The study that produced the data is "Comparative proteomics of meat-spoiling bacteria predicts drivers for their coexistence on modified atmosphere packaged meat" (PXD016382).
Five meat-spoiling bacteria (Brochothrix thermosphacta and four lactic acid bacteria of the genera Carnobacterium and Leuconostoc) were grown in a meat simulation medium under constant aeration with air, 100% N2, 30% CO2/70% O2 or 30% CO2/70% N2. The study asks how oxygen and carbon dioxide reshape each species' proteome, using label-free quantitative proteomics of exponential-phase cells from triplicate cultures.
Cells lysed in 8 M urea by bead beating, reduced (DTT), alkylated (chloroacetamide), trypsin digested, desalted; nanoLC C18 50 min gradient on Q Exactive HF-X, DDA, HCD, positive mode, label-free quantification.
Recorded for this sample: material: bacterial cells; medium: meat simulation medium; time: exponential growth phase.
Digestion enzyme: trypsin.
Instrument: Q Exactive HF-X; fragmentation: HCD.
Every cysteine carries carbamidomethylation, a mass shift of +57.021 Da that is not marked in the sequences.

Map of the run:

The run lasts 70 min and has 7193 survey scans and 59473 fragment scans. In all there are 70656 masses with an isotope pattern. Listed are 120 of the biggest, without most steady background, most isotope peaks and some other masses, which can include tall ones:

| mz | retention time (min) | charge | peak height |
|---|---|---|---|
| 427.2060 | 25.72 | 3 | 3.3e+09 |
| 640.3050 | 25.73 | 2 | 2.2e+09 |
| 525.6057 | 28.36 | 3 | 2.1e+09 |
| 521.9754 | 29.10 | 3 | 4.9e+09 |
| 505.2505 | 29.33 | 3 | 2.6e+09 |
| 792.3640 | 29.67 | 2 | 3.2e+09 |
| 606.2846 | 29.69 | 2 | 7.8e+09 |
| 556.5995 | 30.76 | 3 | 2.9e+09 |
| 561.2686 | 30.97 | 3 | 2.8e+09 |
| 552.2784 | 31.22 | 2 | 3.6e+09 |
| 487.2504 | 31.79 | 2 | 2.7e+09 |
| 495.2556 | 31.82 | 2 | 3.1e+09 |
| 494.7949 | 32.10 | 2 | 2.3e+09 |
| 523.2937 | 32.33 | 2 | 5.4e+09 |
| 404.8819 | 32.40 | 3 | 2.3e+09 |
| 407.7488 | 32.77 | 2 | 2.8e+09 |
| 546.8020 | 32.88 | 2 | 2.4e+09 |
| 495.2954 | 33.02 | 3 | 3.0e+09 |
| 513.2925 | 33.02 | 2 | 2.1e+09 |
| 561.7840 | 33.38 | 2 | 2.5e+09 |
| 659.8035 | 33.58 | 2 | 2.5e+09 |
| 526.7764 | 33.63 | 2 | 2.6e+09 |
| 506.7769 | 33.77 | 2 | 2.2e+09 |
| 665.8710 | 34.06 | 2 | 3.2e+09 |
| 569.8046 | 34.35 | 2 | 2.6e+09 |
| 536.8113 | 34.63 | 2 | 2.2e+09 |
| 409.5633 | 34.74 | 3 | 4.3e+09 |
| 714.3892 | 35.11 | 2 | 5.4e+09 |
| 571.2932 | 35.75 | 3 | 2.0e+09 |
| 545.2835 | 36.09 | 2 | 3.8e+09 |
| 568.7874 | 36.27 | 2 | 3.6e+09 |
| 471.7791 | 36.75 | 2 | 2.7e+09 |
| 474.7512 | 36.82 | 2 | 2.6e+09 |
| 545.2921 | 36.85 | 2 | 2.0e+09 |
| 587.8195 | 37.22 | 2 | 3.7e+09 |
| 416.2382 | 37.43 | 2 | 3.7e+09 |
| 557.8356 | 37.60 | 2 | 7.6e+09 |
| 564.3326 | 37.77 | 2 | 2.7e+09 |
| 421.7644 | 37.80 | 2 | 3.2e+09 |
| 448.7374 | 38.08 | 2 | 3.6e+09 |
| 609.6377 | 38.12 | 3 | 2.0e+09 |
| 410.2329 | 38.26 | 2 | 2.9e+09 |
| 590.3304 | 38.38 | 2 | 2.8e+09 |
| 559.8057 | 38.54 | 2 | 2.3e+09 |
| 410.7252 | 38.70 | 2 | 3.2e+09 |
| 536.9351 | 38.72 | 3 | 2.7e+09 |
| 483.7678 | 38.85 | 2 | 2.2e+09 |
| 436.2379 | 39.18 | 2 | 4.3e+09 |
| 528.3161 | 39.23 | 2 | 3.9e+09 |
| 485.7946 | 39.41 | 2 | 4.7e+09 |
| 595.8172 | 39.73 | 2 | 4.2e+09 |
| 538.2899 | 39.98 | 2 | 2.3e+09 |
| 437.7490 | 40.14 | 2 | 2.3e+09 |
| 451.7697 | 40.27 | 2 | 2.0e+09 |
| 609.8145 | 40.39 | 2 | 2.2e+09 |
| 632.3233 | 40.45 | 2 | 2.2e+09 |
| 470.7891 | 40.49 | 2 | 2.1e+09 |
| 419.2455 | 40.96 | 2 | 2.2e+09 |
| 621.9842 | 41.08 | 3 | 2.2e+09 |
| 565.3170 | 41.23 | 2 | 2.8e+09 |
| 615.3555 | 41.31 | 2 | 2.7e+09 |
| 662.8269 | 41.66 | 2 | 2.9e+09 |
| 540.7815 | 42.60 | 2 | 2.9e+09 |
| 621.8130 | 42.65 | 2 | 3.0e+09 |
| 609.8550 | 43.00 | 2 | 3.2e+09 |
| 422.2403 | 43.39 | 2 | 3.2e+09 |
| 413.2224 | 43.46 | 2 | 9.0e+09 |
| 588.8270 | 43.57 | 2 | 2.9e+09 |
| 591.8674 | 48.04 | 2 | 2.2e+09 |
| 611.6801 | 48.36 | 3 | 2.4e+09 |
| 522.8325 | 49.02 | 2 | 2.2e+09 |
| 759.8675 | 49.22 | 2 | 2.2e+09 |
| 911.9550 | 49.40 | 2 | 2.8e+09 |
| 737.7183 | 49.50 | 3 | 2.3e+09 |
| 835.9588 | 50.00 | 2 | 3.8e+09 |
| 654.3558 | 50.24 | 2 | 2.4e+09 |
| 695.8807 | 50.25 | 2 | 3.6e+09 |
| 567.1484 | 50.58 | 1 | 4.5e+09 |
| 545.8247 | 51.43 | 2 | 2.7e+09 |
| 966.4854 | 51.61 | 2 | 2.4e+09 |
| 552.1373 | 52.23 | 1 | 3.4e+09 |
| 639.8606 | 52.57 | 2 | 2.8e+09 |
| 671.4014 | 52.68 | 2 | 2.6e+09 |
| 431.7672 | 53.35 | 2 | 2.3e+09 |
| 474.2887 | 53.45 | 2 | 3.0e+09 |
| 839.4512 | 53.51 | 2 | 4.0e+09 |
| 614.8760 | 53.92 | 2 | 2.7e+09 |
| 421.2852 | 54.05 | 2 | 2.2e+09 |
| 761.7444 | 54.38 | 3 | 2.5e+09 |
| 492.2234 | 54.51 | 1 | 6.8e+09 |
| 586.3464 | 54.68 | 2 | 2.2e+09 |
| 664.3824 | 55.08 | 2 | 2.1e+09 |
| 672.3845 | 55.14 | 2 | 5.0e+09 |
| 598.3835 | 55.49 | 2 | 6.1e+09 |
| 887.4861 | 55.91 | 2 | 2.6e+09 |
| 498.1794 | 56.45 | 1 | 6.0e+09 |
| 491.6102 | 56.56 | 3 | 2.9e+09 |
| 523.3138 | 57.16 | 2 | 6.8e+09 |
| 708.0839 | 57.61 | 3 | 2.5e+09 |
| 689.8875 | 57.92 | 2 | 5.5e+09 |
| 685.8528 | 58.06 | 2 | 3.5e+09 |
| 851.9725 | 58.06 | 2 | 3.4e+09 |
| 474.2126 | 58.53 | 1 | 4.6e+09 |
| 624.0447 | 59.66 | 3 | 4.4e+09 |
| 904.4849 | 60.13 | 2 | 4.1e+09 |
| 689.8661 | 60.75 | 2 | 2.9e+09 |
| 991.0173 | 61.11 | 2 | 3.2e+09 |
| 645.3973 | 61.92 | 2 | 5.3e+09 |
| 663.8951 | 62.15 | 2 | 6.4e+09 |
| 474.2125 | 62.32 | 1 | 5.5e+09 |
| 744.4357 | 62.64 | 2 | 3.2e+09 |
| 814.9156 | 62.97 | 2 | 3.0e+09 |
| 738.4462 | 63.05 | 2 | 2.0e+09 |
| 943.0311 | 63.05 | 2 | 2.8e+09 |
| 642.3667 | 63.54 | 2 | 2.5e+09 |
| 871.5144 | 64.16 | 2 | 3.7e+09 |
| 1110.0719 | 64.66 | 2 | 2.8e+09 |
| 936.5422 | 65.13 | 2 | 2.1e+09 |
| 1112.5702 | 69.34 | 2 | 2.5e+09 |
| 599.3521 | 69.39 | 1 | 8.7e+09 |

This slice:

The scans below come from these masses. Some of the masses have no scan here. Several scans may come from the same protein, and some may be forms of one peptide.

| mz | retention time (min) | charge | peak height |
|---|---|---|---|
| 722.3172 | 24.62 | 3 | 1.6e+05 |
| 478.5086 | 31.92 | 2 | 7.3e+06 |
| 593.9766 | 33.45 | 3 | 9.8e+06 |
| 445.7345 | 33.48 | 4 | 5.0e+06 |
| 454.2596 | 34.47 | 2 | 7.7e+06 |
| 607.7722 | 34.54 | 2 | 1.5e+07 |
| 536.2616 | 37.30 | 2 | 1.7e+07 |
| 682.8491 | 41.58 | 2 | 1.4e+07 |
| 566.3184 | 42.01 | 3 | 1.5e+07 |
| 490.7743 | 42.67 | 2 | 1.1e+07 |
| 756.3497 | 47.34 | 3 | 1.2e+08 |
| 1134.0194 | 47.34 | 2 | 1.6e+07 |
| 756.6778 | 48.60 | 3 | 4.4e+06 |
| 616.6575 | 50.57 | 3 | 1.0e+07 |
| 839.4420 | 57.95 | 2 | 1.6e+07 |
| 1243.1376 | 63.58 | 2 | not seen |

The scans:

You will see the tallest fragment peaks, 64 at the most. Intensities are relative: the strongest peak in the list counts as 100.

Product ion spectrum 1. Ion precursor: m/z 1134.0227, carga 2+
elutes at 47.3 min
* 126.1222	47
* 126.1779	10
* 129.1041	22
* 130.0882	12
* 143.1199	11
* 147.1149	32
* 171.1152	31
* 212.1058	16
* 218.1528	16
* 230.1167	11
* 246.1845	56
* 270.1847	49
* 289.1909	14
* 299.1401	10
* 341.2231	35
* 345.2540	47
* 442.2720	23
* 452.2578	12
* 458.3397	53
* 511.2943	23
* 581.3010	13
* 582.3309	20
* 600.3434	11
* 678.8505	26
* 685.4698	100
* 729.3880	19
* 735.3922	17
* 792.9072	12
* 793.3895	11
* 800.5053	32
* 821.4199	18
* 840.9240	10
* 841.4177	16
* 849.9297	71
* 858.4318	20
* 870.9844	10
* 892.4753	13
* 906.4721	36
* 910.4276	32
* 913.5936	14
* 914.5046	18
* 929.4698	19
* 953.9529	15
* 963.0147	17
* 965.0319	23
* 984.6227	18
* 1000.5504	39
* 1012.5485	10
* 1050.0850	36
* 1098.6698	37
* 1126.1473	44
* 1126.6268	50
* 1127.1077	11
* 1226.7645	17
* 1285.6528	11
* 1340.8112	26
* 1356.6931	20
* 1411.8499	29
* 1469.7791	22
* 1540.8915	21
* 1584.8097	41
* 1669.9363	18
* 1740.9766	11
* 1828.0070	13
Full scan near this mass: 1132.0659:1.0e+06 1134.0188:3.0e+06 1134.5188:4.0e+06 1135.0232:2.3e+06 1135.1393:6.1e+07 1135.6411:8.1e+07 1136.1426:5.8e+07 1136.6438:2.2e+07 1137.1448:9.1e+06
Possible peptides:
1. ASAMSPYMNDKEVFDEYAAK (confidence 90%)
From: Tyrosine decarboxylase (tdc, A0AAW8R8H0)
Ion assignments:
129.1041: y1-H2O
130.0882: y1-NH3
147.1149: y1
212.1058: b3-H2O
218.1528: y2
230.1167: b3
289.1909: y3
452.2578: y4
581.3010: y5
910.4276: y15²⁺

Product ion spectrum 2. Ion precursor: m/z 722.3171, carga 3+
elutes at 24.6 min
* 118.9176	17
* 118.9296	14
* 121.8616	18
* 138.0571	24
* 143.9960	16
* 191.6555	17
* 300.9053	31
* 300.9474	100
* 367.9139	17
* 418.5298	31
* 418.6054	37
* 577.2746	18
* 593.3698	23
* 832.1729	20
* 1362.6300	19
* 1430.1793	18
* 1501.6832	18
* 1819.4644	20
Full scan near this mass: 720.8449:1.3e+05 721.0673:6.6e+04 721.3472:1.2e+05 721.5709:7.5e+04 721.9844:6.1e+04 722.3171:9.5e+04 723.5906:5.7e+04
Possible peptides: unassigned

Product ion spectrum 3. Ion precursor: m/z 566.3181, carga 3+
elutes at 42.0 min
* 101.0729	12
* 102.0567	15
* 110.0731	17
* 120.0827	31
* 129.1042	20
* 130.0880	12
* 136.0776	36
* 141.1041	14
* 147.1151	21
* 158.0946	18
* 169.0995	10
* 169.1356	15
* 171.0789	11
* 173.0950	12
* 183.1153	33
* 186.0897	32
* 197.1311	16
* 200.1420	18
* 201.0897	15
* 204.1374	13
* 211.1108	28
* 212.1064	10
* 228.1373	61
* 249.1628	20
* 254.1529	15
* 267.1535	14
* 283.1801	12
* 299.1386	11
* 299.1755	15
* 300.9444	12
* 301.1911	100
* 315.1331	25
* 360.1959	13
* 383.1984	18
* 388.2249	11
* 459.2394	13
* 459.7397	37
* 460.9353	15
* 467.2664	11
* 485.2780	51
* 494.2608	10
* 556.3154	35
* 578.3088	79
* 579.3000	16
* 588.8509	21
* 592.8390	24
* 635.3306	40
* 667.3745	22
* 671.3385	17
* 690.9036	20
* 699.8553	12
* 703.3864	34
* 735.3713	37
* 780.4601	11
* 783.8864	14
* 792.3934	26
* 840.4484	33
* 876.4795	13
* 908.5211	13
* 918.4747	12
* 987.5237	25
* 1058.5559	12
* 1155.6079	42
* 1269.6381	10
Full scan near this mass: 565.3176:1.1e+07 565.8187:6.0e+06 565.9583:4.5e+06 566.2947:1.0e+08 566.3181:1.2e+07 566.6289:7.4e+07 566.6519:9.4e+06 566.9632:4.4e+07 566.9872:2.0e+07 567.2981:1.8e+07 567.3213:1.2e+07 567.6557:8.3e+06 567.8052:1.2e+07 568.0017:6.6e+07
Possible peptides:
1. GASTPVYIQIHNQIR (confidence 90%)
From: GntR family transcriptional regulator (CKN69_00280, A0A2R7ZXQ3)
Ion assignments:
101.0729: a2
110.0731: imm. H
136.0776: imm. Y
158.0946: y1-NH3
299.1386: b4-H2O
592.8390: y9²⁺
667.3745: y5
690.9036: y11²⁺
780.4601: y6
908.5211: y7
Probable second peptide in the scan: INAENPAFHFAPSPGK, charge 3, m/z 566.29; its peaks: y1 147.1151, y2 204.1374, b2 228.1373, b3 299.1755, y3 301.1911, y4 388.2249, y5 485.2780, y6 556.3154, y7 703.3864, y8 840.4484, y9 987.5237, y10 1058.5559, y11 1155.6079

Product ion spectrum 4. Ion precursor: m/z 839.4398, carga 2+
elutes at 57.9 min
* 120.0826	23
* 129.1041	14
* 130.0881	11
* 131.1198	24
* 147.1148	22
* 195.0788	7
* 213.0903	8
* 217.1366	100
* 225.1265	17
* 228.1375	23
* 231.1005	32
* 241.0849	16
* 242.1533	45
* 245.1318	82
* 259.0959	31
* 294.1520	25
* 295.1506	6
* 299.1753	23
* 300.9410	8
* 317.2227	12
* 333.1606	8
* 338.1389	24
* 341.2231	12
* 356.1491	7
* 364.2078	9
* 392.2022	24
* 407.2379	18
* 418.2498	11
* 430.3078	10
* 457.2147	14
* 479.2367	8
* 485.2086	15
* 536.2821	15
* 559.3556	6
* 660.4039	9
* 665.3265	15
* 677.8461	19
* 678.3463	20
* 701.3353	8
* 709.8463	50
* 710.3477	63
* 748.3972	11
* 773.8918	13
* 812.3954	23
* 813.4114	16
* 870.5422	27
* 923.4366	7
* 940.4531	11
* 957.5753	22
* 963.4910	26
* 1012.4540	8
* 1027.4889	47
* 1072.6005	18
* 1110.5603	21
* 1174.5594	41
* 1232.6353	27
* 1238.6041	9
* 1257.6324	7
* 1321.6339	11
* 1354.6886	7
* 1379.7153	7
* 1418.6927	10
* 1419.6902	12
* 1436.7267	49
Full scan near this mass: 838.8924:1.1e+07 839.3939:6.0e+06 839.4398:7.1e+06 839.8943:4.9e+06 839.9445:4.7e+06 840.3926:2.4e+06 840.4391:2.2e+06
Possible peptides:
1. IQGFCDSPLTELGIK (confidence 99%)
From: Histidine phosphatase family protein (MX635_02135, A0AAW8R623)
Ion assignments:
120.0826: imm. F
129.1041: y1-H2O
130.0881: y1-NH3
147.1148: y1
225.1265: b2-NH3
242.1533: b2
299.1753: b3
317.2227: y3
333.1606: QGF internal
430.3078: y4
559.3556: y5
660.4039: y6
710.3477: y13-NH3²⁺
773.8918: y14-H2O²⁺
870.5422: y8
957.5753: y9
1072.6005: y10
1232.6353: y11
1379.7153: y12
1418.6927: b13
1419.6902: y13-NH3
1436.7267: y13
Probable second peptide in the scan: EEPFFSQFEELM(ox)K, charge 2, m/z 838.89; its peaks: b2 259.0959, y2 294.1520, b3 356.1491, y3 407.2379, y4 536.2821, y5 665.3265, y6 812.3954, y7 940.4531, b8 1012.4540, y8 1027.4889, y9 1174.5594, y10 1321.6339

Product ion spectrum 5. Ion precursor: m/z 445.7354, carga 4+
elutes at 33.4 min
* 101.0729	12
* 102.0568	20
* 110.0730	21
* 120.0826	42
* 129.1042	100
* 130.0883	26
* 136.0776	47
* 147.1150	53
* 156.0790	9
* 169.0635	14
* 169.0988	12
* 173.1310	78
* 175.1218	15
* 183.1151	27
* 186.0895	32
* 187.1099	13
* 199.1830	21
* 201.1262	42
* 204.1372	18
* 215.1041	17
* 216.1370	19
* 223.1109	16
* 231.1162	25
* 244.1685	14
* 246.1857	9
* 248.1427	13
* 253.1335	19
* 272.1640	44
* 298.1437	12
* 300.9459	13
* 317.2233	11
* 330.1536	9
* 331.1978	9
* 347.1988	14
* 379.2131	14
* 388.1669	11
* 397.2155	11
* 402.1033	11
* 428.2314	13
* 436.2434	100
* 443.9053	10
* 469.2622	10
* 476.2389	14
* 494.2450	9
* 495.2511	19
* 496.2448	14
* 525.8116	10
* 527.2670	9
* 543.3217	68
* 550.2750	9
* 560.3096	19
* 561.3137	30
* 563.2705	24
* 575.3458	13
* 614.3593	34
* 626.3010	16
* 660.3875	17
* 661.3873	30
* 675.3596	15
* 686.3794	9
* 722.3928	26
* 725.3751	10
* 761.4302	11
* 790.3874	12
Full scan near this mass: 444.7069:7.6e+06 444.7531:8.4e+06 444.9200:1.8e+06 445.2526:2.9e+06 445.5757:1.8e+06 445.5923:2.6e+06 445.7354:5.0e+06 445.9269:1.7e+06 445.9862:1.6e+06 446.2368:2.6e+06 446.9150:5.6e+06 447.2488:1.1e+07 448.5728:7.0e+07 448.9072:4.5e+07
Possible peptides:
1. TVSYHVKPASFSEAEK (confidence 90%)
From: GntR family transcriptional regulator (CKN69_00280, A0A2R7ZXQ3)
Ion assignments:
102.0568: imm. E
110.0730: imm. H
120.0826: imm. F
129.1042: y1-H2O
130.0883: y1-NH3
136.0776: imm. Y
147.1150: y1
173.1310: a2
183.1151: b2-H2O
201.1262: b2
347.1988: y3
388.1669: SYH internal
443.9053: y12³⁺
476.2389: y4
527.2670: y14³⁺
563.2705: y5
790.3874: y14²⁺

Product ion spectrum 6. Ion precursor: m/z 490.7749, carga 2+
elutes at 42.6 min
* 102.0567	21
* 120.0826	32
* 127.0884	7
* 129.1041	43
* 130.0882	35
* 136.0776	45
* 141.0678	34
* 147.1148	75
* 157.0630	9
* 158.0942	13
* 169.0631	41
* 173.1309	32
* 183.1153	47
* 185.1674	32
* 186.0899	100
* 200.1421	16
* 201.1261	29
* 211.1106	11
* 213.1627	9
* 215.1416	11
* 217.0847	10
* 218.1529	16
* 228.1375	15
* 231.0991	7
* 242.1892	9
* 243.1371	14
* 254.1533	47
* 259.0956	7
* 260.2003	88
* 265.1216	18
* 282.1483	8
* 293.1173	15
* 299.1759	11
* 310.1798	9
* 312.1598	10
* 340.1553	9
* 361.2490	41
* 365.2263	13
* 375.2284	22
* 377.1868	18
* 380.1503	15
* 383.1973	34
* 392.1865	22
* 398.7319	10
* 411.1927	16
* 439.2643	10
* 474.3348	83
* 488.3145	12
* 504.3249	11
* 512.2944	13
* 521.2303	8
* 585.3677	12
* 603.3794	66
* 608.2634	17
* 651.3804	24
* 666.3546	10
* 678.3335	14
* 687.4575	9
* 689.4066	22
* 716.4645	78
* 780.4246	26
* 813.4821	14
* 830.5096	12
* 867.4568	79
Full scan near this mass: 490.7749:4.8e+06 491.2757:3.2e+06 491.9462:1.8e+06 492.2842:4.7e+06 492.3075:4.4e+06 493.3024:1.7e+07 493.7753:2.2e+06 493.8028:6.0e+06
Possible peptides:
1. ISEYLDIK (confidence 99%)
From: GntR family transcriptional regulator (CKN69_00280, A0A2R7ZXQ3)
Ion assignments:
102.0567: imm. E
129.1041: y1-H2O
130.0882: y1-NH3
136.0776: imm. Y
147.1148: y1
173.1309: a2
183.1153: b2-H2O
201.1261: b2
242.1892: y2-H2O
260.2003: y2
312.1598: b3-H2O
375.2284: y3
380.1503: SEY internal
392.1865: YLD internal
488.3145: y4
521.2303: EYLD internal
651.3804: y5
780.4246: y6
867.4568: y7

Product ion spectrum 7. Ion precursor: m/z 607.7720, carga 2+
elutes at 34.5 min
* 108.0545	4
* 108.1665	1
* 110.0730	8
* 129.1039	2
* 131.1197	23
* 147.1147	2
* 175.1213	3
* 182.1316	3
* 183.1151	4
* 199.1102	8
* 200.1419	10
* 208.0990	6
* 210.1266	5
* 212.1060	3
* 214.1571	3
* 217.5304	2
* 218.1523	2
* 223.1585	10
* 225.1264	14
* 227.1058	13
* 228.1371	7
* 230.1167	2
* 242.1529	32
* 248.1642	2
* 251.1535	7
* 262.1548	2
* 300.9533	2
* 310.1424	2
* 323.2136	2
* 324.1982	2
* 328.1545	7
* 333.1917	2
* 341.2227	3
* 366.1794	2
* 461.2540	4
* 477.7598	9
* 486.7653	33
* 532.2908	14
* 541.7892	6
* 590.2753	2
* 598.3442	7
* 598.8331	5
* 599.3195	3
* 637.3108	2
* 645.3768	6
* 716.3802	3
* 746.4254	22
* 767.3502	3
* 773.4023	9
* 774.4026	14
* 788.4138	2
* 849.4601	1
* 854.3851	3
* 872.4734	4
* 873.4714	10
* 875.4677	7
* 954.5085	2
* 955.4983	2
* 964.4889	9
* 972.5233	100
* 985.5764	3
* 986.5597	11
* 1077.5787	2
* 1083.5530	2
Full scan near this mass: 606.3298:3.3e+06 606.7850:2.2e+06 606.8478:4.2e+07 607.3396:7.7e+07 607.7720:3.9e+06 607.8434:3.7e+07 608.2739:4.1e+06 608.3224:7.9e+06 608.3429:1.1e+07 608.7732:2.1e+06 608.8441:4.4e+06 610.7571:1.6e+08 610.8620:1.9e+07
Possible peptides:
1. ASAMSPYMNDK (confidence 90%)
From: Tyrosine decarboxylase (tdc, A0AAW8R8H0)
Ion assignments:
129.1039: y1-H2O
147.1147: y1
212.1060: b3-H2O
230.1167: b3
767.3502: y6
854.3851: y7

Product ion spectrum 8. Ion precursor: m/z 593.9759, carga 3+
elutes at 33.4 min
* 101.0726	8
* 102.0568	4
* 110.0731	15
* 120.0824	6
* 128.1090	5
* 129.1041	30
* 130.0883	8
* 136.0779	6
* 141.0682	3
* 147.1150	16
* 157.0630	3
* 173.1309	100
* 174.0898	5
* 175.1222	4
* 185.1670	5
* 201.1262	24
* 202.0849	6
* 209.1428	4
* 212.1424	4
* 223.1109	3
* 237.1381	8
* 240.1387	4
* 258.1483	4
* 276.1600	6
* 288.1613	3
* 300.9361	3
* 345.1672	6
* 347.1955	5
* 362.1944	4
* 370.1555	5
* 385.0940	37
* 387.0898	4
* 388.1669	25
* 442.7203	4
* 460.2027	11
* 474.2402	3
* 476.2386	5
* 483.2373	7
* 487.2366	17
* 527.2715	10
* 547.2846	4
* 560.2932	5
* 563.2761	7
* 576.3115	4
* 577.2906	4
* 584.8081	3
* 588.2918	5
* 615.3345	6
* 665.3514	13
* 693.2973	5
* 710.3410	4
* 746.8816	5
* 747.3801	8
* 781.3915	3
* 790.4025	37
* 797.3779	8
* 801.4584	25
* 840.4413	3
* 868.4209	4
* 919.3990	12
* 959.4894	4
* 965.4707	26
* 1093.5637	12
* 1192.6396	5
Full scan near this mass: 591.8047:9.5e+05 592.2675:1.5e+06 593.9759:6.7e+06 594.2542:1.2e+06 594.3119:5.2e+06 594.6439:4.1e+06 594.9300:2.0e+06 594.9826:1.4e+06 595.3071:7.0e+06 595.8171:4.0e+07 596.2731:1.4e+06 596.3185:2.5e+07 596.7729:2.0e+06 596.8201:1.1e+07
The same neutral mass as scan 5, at another charge and at about the same time. The peaks in common include that scan's b2, y1, y3, y4, y5 and y14²⁺.
Possible peptides:
1. TVSYHVKPASFSEAEK (confidence 99%)
From: GntR family transcriptional regulator (CKN69_00280, A0A2R7ZXQ3)
Ion assignments:
102.0568: imm. E
110.0731: imm. H
120.0824: imm. F
129.1041: y1-H2O
130.0883: y1-NH3
136.0779: imm. Y
147.1150: y1
173.1309: a2
201.1262: b2
209.1428: HV-CO internal
237.1381: HV internal
258.1483: y2-H2O
276.1600: y2
288.1613: b3
347.1955: y3
370.1555: SYH-H2O internal
388.1669: SYH internal
474.2402: y9-H2O²⁺
476.2386: y4
483.2373: y9²⁺
487.2366: VSYH internal
527.2715: b10-NH3²⁺
547.2846: y10²⁺
560.2932: y15³⁺
563.2761: y5
588.2918: precursor-NH3³⁺
665.3514: y12²⁺
710.3410: y6
746.8816: y13²⁺
747.3801: y13²⁺ iso1
781.3915: y14-H2O²⁺
790.4025: y14²⁺
797.3779: y7
868.4209: y8
965.4707: y9
1093.5637: y10
1192.6396: y11

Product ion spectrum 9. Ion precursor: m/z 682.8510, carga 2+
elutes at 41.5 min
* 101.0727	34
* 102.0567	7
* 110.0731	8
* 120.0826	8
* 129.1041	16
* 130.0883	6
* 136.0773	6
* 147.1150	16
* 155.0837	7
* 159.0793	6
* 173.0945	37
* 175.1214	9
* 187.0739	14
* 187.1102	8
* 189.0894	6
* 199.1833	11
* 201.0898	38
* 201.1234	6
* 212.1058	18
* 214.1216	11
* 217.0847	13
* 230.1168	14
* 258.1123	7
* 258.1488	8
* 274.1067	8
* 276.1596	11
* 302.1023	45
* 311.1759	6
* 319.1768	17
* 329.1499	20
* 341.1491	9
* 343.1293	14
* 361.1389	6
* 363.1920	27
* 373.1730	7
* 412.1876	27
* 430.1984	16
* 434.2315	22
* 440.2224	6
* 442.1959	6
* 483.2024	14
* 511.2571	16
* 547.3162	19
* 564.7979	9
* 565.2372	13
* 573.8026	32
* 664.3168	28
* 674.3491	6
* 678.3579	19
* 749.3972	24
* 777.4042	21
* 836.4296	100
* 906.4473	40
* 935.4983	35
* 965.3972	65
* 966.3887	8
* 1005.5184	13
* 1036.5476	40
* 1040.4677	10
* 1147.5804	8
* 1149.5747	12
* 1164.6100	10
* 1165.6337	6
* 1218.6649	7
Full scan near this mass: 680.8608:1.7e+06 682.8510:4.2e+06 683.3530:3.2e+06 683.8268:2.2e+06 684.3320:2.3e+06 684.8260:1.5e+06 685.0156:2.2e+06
Possible peptides:
1. AEQTVSAMLASEK (confidence 99%)
From: GntR family transcriptional regulator (CKN69_00280, A0A2R7ZXQ3)
Ion assignments:
101.0727: imm. Q
102.0567: imm. E
129.1041: y1-H2O
130.0883: y1-NH3
147.1150: y1
159.0793: SA internal
173.0945: a2
187.1102: VS internal
189.0894: SE-CO internal
201.0898: b2
212.1058: QT-H2O internal
217.0847: SE internal
230.1168: QT internal
258.1123: EQ internal
258.1488: y2-H2O
276.1596: y2
329.1499: b3
363.1920: y3
412.1876: b4-H2O
430.1984: b4
434.2315: y4
511.2571: b5-H2O
547.3162: y5
573.8026: y11-H2O²⁺
678.3579: y6
749.3972: y7
836.4296: y8
935.4983: y9
1036.5476: y10
1147.5804: y11-NH3
1164.6100: y11

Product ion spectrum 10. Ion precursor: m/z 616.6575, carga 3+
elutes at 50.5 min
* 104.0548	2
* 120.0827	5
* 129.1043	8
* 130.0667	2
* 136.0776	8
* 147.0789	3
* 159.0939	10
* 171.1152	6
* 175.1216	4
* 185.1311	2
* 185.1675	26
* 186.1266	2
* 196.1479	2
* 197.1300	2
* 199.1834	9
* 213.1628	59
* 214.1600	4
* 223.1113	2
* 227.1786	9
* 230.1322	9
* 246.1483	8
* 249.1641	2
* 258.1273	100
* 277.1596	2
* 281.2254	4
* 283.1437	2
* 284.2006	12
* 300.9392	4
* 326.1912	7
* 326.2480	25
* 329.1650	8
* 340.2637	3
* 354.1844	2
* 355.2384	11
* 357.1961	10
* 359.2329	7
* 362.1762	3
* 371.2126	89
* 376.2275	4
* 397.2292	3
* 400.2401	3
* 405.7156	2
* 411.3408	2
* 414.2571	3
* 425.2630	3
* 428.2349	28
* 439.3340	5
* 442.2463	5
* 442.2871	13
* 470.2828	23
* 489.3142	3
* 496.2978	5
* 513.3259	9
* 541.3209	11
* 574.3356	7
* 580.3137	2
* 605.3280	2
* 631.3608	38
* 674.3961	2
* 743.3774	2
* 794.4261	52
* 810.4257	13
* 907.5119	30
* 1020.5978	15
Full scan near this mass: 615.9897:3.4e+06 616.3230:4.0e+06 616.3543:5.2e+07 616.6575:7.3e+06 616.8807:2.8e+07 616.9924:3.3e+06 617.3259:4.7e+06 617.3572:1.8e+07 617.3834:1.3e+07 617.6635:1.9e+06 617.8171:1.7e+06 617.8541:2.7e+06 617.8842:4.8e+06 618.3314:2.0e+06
Possible peptides:
1. QISYFVDGKPFEYVR (confidence 45%)
From: GntR family transcriptional regulator (CKN69_00280, A0A2R7ZXQ3), if the peptide is right
Ion assignments:
120.0827: imm. F
136.0776: imm. Y
175.1216: y1
405.7156: y6²⁺
605.3280: y10²⁺
810.4257: y6

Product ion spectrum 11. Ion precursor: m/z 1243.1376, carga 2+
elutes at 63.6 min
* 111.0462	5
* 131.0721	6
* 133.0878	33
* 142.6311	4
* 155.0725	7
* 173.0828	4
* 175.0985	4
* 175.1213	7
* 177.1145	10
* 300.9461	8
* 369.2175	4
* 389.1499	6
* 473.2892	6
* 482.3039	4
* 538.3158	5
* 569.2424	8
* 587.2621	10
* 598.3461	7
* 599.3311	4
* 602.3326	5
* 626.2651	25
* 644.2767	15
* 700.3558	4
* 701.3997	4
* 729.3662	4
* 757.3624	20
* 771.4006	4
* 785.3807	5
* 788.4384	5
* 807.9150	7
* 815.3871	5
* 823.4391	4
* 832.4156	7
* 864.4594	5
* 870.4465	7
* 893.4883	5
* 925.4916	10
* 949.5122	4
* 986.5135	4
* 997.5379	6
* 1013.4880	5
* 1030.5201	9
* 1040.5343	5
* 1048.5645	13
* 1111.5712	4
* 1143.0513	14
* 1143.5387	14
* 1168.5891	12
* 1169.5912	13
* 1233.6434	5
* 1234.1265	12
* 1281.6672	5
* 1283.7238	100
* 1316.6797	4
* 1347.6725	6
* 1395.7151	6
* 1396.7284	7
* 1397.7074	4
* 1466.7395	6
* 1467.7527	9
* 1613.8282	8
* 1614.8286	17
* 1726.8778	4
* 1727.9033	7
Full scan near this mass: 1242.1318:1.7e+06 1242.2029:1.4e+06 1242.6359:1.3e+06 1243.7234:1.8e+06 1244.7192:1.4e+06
Possible peptides: no peptide assigned

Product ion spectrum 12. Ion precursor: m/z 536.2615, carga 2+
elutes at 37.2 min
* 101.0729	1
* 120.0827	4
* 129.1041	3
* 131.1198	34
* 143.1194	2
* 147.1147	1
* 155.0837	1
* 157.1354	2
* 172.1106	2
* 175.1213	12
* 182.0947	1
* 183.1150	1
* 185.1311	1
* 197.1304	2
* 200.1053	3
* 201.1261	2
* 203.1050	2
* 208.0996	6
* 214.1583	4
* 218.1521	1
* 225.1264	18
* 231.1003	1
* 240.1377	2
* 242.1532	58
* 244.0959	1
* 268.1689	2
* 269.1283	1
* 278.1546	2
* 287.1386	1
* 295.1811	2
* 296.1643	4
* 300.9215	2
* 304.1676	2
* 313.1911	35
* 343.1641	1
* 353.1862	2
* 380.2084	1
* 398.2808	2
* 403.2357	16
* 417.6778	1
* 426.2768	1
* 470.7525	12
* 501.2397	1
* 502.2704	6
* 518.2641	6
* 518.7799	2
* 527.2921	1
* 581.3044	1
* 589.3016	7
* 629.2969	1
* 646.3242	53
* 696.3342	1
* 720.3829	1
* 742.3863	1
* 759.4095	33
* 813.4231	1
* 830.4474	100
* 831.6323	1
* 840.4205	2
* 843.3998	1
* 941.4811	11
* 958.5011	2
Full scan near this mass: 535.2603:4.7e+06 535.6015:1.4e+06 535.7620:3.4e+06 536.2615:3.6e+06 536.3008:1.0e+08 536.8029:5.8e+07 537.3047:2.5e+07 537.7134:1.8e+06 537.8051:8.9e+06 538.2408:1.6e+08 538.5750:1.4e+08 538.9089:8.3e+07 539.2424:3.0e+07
Possible peptides:
1. EVFDEYAAK (confidence 40%)
From: Tyrosine decarboxylase (tdc, A0AAW8R8H0), if the peptide is right
Ion assignments:
120.0827: imm. F
147.1147: y1
201.1261: a2
218.1521: y2
581.3044: y5
843.3998: y7

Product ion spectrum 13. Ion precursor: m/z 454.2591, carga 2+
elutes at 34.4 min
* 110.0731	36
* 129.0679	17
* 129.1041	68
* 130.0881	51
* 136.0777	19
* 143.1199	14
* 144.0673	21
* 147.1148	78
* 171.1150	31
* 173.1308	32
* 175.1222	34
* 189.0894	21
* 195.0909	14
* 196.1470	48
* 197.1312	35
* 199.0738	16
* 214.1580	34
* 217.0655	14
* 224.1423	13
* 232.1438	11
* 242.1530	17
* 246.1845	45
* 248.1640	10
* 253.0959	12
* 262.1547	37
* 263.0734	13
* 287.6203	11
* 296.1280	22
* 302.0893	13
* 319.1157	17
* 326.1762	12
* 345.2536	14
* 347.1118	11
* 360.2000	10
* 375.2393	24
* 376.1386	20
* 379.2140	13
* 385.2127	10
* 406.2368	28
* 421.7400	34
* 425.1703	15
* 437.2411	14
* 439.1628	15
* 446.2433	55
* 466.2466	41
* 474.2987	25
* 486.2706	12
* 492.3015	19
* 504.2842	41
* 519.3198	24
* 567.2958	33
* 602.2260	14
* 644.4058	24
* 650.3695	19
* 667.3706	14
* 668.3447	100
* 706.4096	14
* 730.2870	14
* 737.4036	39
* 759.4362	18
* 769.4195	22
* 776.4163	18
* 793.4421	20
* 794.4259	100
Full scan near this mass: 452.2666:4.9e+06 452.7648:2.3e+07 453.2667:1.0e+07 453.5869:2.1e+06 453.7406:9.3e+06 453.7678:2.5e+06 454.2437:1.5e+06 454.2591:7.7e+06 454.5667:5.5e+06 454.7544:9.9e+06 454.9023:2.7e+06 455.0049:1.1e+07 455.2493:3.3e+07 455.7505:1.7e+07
Possible peptides:
1. IGSGTFVAR (confidence 99%)
From: GntR family transcriptional regulator (CKN69_00280, A0A2R7ZXQ3)
Ion assignments:
143.1199: a2
171.1150: b2
175.1222: y1
360.2000: y7-H2O²⁺
492.3015: y4
650.3695: y6
737.4036: y7
776.4163: y8-H2O
794.4259: y8
Probable second peptide in the scan: GHEDYQIIGTTK, charge 3, m/z 454.57; its peaks: y1 147.1148, b2 195.0909, y2 248.1640, y4 406.2368, b4 439.1628, y5 519.3198, b5 602.2260, b6 730.2870

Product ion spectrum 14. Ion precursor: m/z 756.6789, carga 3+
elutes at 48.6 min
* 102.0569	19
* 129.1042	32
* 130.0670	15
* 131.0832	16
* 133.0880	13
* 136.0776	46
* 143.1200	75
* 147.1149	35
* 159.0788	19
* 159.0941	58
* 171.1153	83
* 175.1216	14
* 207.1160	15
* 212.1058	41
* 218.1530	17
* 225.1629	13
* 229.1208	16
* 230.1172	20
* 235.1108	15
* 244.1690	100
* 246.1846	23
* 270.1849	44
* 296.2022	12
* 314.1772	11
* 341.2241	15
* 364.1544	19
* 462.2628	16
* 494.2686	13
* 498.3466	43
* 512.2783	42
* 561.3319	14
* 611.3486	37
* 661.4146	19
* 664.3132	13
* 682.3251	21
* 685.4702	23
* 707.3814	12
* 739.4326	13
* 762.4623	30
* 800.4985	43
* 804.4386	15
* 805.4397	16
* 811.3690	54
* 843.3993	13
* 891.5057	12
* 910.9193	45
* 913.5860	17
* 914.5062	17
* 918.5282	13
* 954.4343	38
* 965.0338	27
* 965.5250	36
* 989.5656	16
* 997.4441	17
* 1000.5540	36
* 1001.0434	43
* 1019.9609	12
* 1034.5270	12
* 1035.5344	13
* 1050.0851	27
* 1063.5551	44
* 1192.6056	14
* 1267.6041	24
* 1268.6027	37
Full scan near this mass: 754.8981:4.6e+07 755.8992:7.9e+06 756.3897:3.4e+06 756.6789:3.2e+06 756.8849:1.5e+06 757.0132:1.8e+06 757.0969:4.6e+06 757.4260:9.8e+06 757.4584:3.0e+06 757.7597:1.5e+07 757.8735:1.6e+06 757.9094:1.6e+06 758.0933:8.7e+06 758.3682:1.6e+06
Compared with scan 1, the neutral mass is about 0.98 Da heavier. Shared peaks include scan 1's b3, y1 and y2. Shifted by that mass, divided by the ion's charge: that scan's y15²⁺ to 910.9193.
Possible peptides:
1. ASAMSPYMN(deam)DKEVFDEYAAK (confidence 80%)
From: Tyrosine decarboxylase (tdc, A0AAW8R8H0), if the peptide is right
Ion assignments:
102.0569: imm. E
129.1042: y1-H2O
131.0832: a2
136.0776: imm. Y
147.1149: y1
159.0788: b2
212.1058: b3-H2O
218.1530: y2
230.1172: b3
843.3993: y7
910.9193: y15²⁺
954.4343: y16²⁺
1019.9609: y17²⁺

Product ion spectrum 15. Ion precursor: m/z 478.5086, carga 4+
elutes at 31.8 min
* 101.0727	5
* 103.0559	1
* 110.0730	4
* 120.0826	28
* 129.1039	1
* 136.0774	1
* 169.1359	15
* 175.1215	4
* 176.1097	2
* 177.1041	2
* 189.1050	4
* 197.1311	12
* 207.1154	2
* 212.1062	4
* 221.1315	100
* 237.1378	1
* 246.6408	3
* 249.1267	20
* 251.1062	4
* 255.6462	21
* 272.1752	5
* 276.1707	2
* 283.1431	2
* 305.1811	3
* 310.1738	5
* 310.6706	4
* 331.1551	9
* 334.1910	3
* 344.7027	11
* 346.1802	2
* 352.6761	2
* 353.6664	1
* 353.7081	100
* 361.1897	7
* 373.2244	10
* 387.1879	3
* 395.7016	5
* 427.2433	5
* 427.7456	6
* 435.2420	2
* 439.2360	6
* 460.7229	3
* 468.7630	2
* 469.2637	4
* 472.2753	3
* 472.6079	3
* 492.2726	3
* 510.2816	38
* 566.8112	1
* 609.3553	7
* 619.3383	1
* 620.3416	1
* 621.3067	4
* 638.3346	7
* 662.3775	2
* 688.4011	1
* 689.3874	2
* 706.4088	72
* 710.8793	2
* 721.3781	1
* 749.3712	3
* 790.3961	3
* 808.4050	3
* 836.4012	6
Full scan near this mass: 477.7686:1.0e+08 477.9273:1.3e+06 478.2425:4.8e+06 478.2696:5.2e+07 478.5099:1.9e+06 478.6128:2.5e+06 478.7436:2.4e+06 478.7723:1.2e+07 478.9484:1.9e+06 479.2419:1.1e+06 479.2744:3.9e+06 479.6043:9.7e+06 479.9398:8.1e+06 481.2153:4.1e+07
Possible peptides: unknown

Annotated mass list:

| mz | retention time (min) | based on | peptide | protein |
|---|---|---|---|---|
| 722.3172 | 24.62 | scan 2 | unlabelled | - |
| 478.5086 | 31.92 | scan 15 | unlabelled | - |
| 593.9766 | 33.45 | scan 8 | TVSYHVKPASFSEAEK | GntR family transcriptional regulator (A0A2R7ZXQ3) |
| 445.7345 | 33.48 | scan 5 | TVSYHVKPASFSEAEK | GntR family transcriptional regulator (A0A2R7ZXQ3) |
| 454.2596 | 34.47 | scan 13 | IGSGTFVAR | GntR family transcriptional regulator (A0A2R7ZXQ3) |
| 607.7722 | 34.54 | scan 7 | ASAMSPYMNDK | tdc |
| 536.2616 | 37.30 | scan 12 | EVFDEYAAK (only a guess) | tdc, if the peptide is right |
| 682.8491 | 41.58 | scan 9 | AEQTVSAMLASEK | GntR family transcriptional regulator (A0A2R7ZXQ3) |
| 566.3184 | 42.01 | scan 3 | GASTPVYIQIHNQIR | GntR family transcriptional regulator (A0A2R7ZXQ3) |
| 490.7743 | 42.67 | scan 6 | ISEYLDIK | GntR family transcriptional regulator (A0A2R7ZXQ3) |
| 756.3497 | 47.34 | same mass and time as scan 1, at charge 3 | ASAMSPYMNDKEVFDEYAAK | tdc |
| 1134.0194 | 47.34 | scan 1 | ASAMSPYMNDKEVFDEYAAK | tdc |
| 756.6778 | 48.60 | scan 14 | ASAMSPYMN(deam)DKEVFDEYAAK (uncertain) | tdc, if the peptide is right |
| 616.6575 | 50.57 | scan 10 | QISYFVDGKPFEYVR (only a guess) | GntR family transcriptional regulator (A0A2R7ZXQ3), if the peptide is right |
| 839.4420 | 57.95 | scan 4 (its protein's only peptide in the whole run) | IQGFCDSPLTELGIK | Histidine phosphatase family protein (A0AAW8R623) (rests on one peptide) |
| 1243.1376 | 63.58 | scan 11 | unlabelled | - |

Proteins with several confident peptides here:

- Scans 1 and 7: 2 peptides of Tyrosine decarboxylase (tdc, A0AAW8R8H0). These scans cover residues 584-603 of its 620 residues. Scans 12 and 14 may belong here too.
- Scans 3, 5, 6, 8, 9 and 13: 5 peptides of GntR family transcriptional regulator (CKN69_00280, A0A2R7ZXQ3). These scans cover residues 2-16, 64-72, 100-115 and 177-197 of its 237 residues. Scan 10 may belong here too.